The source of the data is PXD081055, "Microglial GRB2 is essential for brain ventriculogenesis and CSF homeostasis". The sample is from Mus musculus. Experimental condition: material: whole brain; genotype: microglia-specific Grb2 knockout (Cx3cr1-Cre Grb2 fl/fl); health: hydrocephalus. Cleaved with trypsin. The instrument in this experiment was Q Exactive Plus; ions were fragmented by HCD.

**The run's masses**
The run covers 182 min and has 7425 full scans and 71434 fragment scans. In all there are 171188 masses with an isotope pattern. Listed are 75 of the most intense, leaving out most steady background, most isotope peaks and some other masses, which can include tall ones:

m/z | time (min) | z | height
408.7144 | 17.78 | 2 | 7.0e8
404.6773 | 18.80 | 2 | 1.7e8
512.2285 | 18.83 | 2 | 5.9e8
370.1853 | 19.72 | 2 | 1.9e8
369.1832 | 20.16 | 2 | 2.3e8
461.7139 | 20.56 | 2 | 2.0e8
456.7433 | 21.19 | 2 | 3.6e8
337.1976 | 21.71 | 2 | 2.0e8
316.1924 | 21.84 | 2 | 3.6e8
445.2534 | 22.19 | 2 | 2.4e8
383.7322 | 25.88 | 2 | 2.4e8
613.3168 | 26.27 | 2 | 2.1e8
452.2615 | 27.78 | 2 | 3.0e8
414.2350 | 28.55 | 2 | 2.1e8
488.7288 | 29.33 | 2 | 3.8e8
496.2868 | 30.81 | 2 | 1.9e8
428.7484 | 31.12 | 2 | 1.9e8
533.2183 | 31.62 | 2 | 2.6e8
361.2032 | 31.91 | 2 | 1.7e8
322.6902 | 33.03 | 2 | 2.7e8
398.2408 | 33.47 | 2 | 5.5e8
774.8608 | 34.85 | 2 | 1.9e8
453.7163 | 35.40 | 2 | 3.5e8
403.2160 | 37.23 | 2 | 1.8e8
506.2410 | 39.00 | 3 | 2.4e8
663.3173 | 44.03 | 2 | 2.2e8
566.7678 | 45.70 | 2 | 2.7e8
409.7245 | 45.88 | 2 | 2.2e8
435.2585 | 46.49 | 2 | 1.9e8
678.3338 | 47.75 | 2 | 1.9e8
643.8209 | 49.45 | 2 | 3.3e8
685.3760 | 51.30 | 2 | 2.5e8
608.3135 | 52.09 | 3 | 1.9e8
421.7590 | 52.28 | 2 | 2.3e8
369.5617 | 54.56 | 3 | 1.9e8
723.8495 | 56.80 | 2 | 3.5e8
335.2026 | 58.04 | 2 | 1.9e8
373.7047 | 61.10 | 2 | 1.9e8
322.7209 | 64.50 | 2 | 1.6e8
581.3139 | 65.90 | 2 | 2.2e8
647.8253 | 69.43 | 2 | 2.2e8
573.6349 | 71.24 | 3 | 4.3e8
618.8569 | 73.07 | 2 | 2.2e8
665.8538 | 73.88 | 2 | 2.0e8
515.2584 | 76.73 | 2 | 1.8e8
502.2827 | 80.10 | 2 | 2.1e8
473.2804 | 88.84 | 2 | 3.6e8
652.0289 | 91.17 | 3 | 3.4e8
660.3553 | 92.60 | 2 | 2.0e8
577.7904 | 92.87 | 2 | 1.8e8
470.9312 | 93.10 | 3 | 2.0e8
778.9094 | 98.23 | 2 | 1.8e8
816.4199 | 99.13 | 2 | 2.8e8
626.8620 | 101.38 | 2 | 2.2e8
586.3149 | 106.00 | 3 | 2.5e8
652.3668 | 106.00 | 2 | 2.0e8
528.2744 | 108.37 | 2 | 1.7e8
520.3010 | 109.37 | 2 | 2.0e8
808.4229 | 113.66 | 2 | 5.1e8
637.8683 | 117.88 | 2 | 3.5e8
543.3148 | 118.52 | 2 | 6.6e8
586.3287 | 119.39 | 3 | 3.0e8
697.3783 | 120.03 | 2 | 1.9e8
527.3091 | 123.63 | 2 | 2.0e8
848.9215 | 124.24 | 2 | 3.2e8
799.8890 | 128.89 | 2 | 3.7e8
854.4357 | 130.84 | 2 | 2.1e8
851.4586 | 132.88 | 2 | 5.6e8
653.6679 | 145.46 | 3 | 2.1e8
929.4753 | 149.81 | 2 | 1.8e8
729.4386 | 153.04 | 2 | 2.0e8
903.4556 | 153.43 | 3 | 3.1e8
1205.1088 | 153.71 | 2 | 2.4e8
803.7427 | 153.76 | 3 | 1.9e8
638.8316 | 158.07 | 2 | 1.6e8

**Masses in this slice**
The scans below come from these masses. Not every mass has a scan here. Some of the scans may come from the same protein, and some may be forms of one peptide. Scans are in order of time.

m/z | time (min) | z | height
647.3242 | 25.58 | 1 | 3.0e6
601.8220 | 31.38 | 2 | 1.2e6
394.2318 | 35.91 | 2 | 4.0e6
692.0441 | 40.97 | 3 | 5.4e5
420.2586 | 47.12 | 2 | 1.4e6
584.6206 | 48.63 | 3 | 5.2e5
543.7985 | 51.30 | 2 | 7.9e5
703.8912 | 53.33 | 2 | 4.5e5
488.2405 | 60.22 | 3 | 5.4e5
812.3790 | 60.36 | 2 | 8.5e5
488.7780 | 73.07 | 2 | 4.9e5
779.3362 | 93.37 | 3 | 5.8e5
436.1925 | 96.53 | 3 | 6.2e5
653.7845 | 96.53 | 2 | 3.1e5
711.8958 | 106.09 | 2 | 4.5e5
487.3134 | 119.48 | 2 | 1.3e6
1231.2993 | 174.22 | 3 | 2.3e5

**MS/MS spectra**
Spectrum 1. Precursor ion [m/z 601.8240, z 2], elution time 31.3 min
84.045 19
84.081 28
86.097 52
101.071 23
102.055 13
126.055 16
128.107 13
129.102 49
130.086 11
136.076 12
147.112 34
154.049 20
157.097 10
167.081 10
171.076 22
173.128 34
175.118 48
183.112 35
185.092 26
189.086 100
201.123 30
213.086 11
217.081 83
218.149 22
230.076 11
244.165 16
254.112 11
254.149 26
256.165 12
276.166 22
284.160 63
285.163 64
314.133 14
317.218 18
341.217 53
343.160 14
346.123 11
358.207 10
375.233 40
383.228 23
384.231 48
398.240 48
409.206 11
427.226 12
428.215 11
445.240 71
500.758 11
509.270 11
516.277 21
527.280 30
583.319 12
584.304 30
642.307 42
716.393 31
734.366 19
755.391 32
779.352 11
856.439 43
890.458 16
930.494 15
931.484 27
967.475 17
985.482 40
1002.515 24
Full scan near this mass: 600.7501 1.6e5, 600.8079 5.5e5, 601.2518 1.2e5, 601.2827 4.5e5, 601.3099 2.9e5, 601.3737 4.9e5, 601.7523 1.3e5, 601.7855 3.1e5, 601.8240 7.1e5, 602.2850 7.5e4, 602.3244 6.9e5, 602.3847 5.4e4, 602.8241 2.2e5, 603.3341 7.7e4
Peak labels:
84.045	Imm-Q-NH3
84.081	Imm-K-NH3
86.097	Imm-L/I
101.071	Imm-Q
129.102	y1-H2O
130.086	y1-NH3
147.112	y1
173.128	a2
183.112	b2-H2O
201.123	b2
244.165	a3
254.149	b3-H2O
343.160	internal SAPS
427.226	y4-H2O
428.215	y4-NH3
445.240	y4
516.277	y5
716.393	y7
931.484	y9
1002.515	y10
Leading candidate: VTASQLSAPSNK [confident]
Likely also present: SEETLDEGPPK, 2+, precursor 601.28. Ions: b2 217.081, y3 341.217, b3 346.123, y4 398.240, y5 527.280, y6 642.307, y7 755.391, y8 856.439, y9 985.482

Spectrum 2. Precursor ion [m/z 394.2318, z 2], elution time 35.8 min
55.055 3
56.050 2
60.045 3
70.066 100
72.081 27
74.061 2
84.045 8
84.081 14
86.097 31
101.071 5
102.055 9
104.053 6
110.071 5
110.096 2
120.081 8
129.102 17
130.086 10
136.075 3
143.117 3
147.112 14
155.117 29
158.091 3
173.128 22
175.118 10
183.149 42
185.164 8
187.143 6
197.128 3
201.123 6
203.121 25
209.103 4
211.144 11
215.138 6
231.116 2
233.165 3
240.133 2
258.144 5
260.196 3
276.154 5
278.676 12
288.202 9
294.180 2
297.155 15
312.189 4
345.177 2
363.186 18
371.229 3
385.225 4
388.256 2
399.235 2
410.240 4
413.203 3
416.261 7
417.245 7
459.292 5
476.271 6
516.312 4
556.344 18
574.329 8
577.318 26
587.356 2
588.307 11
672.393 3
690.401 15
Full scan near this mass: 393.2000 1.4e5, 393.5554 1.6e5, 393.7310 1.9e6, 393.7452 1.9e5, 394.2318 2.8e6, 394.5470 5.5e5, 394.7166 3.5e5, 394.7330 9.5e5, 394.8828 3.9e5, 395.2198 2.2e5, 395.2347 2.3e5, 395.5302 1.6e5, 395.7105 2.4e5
Peak labels:
60.045	Imm-S
70.066	Imm-P
74.061	Imm-T
84.045	Imm-E-H2O
84.081	Imm-K-NH3
86.097	Imm-L/I
102.055	Imm-E
129.102	y1-H2O
130.086	y1-NH3
147.112	y1
173.128	internal LS-CO
183.149	a2
187.143	internal LT-CO
197.128	internal LT-H2O
201.123	internal LS
211.144	b2
215.138	internal LT
258.144	y2-H2O
276.154	y2
294.180	b3-H2O
312.189	b3
345.177	y3-H2O
363.186	y3
385.225	precursor-H2O++
476.271	y4
577.318	y5
672.393	y6-H2O
690.401	y6
Leading candidate: PLTLSEK [confident]

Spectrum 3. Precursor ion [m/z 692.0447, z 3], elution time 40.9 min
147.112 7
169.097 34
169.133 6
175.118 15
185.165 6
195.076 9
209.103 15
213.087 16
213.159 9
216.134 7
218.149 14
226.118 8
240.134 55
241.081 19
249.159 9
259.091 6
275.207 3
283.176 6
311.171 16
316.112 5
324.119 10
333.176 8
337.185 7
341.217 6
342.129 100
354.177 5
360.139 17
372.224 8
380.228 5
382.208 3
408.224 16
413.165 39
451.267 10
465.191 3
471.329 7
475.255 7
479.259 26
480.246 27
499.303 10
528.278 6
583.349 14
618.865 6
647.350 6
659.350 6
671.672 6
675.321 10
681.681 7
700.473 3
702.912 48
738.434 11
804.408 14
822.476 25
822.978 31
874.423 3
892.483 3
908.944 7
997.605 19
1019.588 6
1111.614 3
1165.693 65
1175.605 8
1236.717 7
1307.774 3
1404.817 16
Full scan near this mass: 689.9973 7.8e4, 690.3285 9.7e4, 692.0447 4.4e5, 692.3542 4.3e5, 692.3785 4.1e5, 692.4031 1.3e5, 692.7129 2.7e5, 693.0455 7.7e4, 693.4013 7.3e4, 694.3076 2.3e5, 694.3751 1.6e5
Peak labels:
147.112	y1
169.097	internal AP
240.134	internal APA
241.081	b2-H2O
259.091	b2
275.207	y2
311.171	internal APAA
337.185	internal PAAP
342.129	b3-H2O
360.139	b3
408.224	internal PAAPA
413.165	b4-H2O
471.329	y4
479.259	internal PAAPAA
499.303	y9++
583.349	y11++
618.865	y12++
700.473	y6
702.912	y14++
738.434	y15++
822.476	y17++
822.978	y17++ M+1
997.605	y9
1165.693	y11
1236.717	y12
1307.774	y13
1404.817	y14
Leading candidate: [+42.0106]-SETAPAAPAAPAPAEKTPVKK [confident]

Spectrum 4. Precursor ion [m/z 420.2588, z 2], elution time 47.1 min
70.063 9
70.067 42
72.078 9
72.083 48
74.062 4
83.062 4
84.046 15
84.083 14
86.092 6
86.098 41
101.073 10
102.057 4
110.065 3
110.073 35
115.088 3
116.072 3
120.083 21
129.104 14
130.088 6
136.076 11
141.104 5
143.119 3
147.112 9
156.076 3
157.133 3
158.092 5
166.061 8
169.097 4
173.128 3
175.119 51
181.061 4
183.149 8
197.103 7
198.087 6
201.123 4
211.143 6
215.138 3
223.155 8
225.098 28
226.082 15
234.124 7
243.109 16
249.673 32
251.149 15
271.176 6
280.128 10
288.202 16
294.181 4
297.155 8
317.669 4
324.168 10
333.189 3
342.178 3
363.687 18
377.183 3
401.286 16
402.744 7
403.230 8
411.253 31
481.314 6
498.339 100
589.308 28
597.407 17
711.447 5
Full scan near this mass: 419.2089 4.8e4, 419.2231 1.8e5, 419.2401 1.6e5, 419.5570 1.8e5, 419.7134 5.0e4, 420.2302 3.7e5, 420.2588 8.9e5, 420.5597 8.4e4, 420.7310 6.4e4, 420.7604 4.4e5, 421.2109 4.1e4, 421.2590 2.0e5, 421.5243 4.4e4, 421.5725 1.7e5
Peak labels:
70.067	Imm-P
72.083	Imm-V
86.098	Imm-L/I
101.073	a1
158.092	y1-NH3
175.119	y1
183.149	internal PI-CO
211.143	internal PI
225.098	b2-H2O
226.082	b2-NH3
243.109	b2
249.673	y4++
271.176	y2-NH3
288.202	y2
324.168	b3-H2O
342.178	b3
401.286	y3
411.253	precursor-H2O++
481.314	y4-NH3
498.339	y4
597.407	y5
711.447	y6
Leading candidate: QNVPIIR [confident]

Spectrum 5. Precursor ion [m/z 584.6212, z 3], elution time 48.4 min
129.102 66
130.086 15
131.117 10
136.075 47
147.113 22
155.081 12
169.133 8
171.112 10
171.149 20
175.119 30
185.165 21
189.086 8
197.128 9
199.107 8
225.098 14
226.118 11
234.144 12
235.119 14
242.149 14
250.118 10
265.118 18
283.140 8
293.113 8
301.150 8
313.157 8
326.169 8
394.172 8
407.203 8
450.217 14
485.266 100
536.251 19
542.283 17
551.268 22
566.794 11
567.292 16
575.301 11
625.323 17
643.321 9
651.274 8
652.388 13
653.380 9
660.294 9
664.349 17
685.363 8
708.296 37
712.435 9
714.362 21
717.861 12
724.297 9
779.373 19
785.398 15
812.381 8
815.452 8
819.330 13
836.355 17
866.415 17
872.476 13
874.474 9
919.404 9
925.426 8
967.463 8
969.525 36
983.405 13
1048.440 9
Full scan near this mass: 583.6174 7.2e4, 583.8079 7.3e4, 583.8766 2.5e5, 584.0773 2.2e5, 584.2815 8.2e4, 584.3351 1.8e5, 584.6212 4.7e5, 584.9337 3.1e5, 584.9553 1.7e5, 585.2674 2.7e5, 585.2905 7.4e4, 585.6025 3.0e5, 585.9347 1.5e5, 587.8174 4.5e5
Peak labels:
129.102	y1-H2O
130.086	y1-NH3
147.113	y1
234.144	y2
313.157	b6-H2O++
450.217	y4
536.251	b11-NH3++
542.283	b5
551.268	y5
625.323	b6-H2O
643.321	b6
664.349	y6
714.362	b7
779.373	y7
785.398	b8
812.381	y16++
866.415	y8
967.463	y9
Leading candidate: KGC[+57.0215]PVTAATSDLTSESK [confident]

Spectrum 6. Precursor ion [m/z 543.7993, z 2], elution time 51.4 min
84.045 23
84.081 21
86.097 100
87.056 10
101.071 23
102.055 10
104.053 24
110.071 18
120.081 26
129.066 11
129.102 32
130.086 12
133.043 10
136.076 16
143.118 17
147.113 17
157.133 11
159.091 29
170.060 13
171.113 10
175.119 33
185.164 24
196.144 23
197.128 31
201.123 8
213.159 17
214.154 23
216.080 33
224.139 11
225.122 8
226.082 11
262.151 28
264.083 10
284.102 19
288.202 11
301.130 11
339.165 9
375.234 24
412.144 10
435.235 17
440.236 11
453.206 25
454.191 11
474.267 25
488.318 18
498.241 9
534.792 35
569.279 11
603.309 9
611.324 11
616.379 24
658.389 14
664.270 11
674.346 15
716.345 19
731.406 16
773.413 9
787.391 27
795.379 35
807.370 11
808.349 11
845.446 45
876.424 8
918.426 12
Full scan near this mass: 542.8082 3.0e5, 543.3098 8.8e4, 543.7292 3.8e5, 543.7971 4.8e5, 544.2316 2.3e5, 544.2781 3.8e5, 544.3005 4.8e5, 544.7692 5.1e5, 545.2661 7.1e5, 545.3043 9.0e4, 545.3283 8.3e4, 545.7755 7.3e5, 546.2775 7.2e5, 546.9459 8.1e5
Peak labels:
84.045	Imm-Q-NH3
86.097	Imm-L/I
87.056	Imm-N
101.071	a1
175.119	y1
214.154	a2
224.139	b2-H2O
225.122	b2-NH3
262.151	y2
339.165	b3-NH3
375.234	y3
453.206	b4-H2O
454.191	b4-NH3
488.318	y4
534.792	precursor-H2O++
616.379	y5
731.406	y6
845.446	y7
Leading candidate: QLNDQLISR [fairly confident]; alternatively QINDIQLSR [doubtful]
The evidence is split between these peptides.

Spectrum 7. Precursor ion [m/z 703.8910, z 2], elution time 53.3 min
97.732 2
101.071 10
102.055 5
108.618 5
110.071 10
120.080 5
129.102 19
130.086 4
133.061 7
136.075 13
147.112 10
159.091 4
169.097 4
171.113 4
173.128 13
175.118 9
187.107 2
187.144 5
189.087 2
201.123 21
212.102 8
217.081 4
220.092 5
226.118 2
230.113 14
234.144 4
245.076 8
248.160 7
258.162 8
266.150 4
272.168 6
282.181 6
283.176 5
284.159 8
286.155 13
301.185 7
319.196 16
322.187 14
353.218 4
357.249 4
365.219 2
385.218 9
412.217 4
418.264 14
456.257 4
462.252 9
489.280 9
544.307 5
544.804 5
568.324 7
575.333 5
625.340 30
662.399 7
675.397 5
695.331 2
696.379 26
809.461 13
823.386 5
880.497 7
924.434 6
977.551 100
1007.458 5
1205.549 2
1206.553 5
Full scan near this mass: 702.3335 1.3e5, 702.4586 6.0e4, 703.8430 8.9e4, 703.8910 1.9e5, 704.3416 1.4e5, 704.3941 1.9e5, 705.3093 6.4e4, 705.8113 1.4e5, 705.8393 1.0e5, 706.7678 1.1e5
Peak labels:
101.071	Imm-Q
169.097	internal PA
173.128	a2
175.118	y1
189.087	internal ST
201.123	b2
212.102	internal GPG
226.118	internal QP
230.113	internal TQ
272.168	y2
282.181	internal PAL
284.159	b3-H2O
353.218	internal PALA
412.217	b4-H2O
489.280	y11++
568.324	y6
625.340	y7
696.379	y8
809.461	y9
880.497	y10
977.551	y11
Leading candidate: LSTQPALAGPGAAPR [confident]

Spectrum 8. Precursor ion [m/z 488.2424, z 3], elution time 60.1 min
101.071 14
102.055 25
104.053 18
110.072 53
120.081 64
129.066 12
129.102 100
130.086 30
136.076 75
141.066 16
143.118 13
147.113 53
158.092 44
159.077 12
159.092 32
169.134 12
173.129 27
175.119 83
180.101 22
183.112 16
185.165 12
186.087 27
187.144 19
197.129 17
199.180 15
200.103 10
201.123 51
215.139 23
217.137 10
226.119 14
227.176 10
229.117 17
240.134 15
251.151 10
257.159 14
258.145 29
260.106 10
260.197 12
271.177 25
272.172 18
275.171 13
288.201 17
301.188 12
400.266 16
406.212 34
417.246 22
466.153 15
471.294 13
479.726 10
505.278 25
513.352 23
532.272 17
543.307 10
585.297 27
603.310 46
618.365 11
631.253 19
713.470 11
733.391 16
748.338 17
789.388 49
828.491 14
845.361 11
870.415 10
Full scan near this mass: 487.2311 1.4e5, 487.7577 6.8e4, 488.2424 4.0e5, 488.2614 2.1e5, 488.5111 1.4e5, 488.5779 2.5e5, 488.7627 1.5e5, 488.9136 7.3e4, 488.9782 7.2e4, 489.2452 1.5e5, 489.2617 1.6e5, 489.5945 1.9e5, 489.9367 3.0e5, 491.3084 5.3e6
Peak labels:
101.071	Imm-Q
102.055	Imm-E
104.053	Imm-M
129.102	y1-H2O
130.086	y1-NH3
147.113	y1
226.119	b2-H2O
257.159	y2-H2O
258.145	y2-NH3
275.171	y2
406.212	y3
479.726	b8++
505.278	y4
618.365	y5
631.253	b5
733.391	y6
845.361	b7
Leading candidate: DKEEEVDLVMQK [confident]
Likely also present: NAWADIER, 2+, precursor 487.74. Ions: y1 175.119, b2 186.087, y3 417.246, y4 532.272, y5 603.310, y6 789.388

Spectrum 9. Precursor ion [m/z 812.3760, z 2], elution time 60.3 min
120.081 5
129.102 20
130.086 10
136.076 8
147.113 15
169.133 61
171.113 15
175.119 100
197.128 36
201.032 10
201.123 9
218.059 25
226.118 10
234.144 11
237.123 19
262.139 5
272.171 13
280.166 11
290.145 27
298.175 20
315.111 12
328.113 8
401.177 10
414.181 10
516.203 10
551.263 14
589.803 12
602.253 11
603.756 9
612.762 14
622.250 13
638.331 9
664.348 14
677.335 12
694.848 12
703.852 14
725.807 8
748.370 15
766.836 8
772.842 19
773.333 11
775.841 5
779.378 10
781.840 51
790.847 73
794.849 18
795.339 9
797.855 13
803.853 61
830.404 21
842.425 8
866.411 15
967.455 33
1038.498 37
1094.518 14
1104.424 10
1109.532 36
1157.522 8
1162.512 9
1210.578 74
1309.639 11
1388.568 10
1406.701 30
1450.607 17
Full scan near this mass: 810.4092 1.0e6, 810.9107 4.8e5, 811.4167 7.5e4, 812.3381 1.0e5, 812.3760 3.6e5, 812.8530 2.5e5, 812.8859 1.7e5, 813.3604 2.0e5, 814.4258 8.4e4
Against scan 5, the neutral mass is about 128.10 Da lighter. The peaks in common include that scan's y1, y2, y5, y6, y7, y8 and y9. Moved by the same mass: that scan's b5 to 414.181 (b4 here).
Peak labels:
129.102	y1-H2O
130.086	y1-NH3
147.113	y1
218.059	b2
234.144	y2
280.166	internal PVT-H2O
298.175	internal PVT
315.111	b3
414.181	b4
551.263	y5
664.348	y6
694.848	y14-H2O++
703.852	y14++
779.378	y7
866.411	y8
967.455	y9
1038.498	y10
1109.532	y11
1210.578	y12
1309.639	y13
1406.701	y14
Leading candidate: GC[+57.0215]PVTAATSDLTSESK [fairly confident]

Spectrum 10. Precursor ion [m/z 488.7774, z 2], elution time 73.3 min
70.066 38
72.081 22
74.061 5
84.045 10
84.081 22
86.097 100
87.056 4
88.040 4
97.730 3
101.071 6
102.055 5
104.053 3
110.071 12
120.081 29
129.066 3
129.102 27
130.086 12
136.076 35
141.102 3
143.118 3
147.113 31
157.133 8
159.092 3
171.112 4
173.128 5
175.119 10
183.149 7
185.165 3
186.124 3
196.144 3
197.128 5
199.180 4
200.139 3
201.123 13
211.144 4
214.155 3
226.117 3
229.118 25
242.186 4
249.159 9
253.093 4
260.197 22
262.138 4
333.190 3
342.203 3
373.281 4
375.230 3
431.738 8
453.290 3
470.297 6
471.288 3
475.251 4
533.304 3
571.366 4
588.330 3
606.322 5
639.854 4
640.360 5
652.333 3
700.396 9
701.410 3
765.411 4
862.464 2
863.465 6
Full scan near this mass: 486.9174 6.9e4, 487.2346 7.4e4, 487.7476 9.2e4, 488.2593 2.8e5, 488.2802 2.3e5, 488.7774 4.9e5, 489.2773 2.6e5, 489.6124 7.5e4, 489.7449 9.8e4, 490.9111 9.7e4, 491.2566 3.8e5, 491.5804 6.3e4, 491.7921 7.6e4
Peak labels:
74.061	Imm-T
84.081	Imm-K-NH3
86.097	Imm-L/I
129.102	y1-H2O
130.086	y1-NH3
143.118	a2
147.113	y1
159.092	Imm-W
171.112	b2
333.190	y2
606.322	y5
863.465	y8
Leading candidate: LGSLTATWK [confident]

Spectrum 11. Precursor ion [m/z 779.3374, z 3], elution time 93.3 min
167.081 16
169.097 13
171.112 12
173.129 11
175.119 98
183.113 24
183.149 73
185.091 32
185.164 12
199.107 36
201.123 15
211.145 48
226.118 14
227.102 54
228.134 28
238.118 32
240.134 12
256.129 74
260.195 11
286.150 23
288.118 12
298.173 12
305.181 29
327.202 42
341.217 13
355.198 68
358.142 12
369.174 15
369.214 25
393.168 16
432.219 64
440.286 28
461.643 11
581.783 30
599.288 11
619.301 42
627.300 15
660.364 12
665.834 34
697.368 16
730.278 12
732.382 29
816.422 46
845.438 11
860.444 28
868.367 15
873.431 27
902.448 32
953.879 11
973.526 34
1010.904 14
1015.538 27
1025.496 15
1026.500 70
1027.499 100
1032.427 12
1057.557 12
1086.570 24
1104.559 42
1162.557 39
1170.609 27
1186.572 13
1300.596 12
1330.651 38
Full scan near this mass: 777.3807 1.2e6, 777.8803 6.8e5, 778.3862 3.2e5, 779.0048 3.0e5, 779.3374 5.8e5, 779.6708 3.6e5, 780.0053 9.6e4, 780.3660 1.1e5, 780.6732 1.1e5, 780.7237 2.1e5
Peak labels: none made
Leading candidate: no confident match

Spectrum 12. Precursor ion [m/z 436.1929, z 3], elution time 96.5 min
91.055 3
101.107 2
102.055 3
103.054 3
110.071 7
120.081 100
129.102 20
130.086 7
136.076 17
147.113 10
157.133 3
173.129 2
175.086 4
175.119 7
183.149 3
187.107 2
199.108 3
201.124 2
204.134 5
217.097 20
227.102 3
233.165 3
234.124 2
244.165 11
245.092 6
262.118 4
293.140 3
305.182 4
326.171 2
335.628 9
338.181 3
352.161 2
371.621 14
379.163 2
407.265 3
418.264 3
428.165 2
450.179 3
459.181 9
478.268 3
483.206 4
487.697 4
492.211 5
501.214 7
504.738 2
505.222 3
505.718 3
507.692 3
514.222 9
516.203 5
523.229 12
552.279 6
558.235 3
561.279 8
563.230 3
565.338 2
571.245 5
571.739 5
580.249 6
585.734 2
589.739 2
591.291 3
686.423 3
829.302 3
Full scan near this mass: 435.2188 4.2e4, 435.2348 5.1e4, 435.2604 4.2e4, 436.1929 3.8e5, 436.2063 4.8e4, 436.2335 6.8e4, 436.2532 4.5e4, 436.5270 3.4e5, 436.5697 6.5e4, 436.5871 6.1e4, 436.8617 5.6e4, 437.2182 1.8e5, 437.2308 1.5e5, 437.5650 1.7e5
Peak labels:
101.107	Imm-K
102.055	Imm-E
120.081	Imm-F
129.102	y1-H2O
130.086	y1-NH3
147.113	y1
187.107	y2-NH3
199.108	internal PE-CO
201.124	y4-NH3++
204.134	y2
227.102	internal PE
234.124	a2
245.092	b2-NH3
262.118	b2
305.182	y3
418.264	y4
514.222	y9-H2O++
523.229	y9++
565.338	y5
571.245	b5-H2O
571.739	y10-NH3++
580.249	y10++
Leading candidate: FNPETDFLTGK with a calcium ion in place of two protons (+37.947 Da); the site is not settled [fairly confident]

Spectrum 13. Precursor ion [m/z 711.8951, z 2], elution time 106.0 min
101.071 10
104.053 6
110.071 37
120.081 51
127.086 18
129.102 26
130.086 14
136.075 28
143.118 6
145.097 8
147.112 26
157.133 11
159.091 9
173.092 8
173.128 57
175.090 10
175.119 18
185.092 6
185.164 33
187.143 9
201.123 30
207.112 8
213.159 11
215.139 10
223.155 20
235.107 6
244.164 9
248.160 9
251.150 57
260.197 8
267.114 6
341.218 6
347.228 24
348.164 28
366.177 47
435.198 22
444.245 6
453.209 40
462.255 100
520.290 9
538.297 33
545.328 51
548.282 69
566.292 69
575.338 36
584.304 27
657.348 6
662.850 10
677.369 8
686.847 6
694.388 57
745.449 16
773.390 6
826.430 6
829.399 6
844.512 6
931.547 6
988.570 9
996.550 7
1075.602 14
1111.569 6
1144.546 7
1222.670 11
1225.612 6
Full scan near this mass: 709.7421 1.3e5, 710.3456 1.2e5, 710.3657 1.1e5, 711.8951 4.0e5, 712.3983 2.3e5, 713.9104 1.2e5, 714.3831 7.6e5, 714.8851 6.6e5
Peak labels:
120.081	Imm-F
129.102	y1-H2O
130.086	y1-NH3
147.112	y1
173.128	a2
201.123	b2
248.160	y2
538.297	y11++
545.328	y5
745.449	y7
844.512	y8
931.547	y9
988.570	y10
1075.602	y11
1222.670	y12
Leading candidate: TVFSGSVSIPSITK [confident]

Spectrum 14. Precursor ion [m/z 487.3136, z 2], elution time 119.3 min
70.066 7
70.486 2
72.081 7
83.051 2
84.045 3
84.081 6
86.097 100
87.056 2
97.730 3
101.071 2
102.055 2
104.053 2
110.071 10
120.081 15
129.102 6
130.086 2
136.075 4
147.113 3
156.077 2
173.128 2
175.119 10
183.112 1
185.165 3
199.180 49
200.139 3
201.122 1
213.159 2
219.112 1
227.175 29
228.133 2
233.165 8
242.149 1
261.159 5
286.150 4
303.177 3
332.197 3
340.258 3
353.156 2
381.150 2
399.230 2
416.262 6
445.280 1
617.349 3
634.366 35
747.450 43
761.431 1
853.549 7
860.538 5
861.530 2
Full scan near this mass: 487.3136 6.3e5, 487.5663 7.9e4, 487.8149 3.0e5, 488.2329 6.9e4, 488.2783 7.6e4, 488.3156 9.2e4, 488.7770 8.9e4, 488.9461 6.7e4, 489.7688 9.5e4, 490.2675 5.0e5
Peak labels:
84.045	Imm-Q-NH3
86.097	Imm-L/I
101.071	Imm-Q
120.081	Imm-F
175.119	y1
199.180	a2
219.112	internal FA
227.175	b2
233.165	internal LF-CO
242.149	internal IQ
261.159	internal LF
286.150	y2-NH3
303.177	y2
332.197	internal LFA
340.258	b3
399.230	y3-NH3
416.262	y3
445.280	internal LLFA
634.366	y5
747.450	y6
860.538	y7
Leading candidate: LLLFAIQR [confident]

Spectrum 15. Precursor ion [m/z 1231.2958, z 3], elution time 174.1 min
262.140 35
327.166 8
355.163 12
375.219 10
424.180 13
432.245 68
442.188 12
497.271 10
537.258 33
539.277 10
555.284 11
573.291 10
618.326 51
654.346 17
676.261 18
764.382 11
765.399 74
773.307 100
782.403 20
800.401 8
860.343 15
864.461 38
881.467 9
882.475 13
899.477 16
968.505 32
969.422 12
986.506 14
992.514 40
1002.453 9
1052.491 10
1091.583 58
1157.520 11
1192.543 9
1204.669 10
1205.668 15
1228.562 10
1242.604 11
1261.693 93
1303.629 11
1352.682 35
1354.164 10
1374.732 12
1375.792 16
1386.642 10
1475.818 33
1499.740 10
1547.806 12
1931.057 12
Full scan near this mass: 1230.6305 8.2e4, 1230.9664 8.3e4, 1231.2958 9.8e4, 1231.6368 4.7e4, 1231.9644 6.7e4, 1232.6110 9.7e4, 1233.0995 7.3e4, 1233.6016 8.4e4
Peak labels: none made
Leading candidate: not identified

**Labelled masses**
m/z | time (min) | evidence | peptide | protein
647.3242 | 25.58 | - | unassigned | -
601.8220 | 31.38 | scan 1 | VTASQLSAPSNK | Cdc42bpa
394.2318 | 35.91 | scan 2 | PLTLSEK | Aco2
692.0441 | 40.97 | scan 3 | [+42.0106]-SETAPAAPAAPAPAEKTPVKK | H1-4
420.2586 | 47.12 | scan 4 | QNVPIIR | Vps53
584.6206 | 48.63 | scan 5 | KGC[+57.0215]PVTAATSDLTSESK | Hccs
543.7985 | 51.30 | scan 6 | QLNDQLISR | Trappc8
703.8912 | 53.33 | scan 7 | LSTQPALAGPGAAPR | Usp8
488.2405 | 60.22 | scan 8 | DKEEEVDLVMQK | Cdc42bpa
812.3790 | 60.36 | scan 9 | GC[+57.0215]PVTAATSDLTSESK | Hccs
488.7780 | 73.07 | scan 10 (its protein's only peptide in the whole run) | LGSLTATWK | Lurap1 (rests on one peptide)
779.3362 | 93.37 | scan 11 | unassigned | -
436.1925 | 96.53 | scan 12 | FNPETDFLTGK and a calcium ion in place of two protons (+37.947 Da), position not fixed by the fragments | Aco2
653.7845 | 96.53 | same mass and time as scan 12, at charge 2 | FNPETDFLTGK with a calcium ion in place of two protons (+37.947 Da) (unlocalised) | Aco2
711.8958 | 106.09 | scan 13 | TVFSGSVSIPSITK | Cdc42bpa
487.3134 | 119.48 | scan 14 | LLLFAIQR | Vps53
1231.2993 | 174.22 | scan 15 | unassigned | -

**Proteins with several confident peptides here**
- Scans 1, 8 and 13: 3 peptides of Serine/threonine-protein kinase MRCK alpha (Cdc42bpa, Q3UU96). These scans cover residues 602-613, 1152-1163 and 1593-1606 of its 1719 residues.
- Scans 2 and 12: 2 peptides of Aconitate hydratase, mitochondrial (Aco2, Q99KI0). These scans cover residues 62-68 and 507-517 of its 780 residues.
- Scans 4 and 14: 2 peptides of Vacuolar protein sorting-associated protein 53 homolog (Vps53, Q8CCB4). These scans cover residues 343-350 and 647-653 of its 832 residues.
- Scans 5 and 9: 2 peptides of Holocytochrome c-type synthase (Hccs, P53702). These scans cover residues 37-53 of its 272 residues.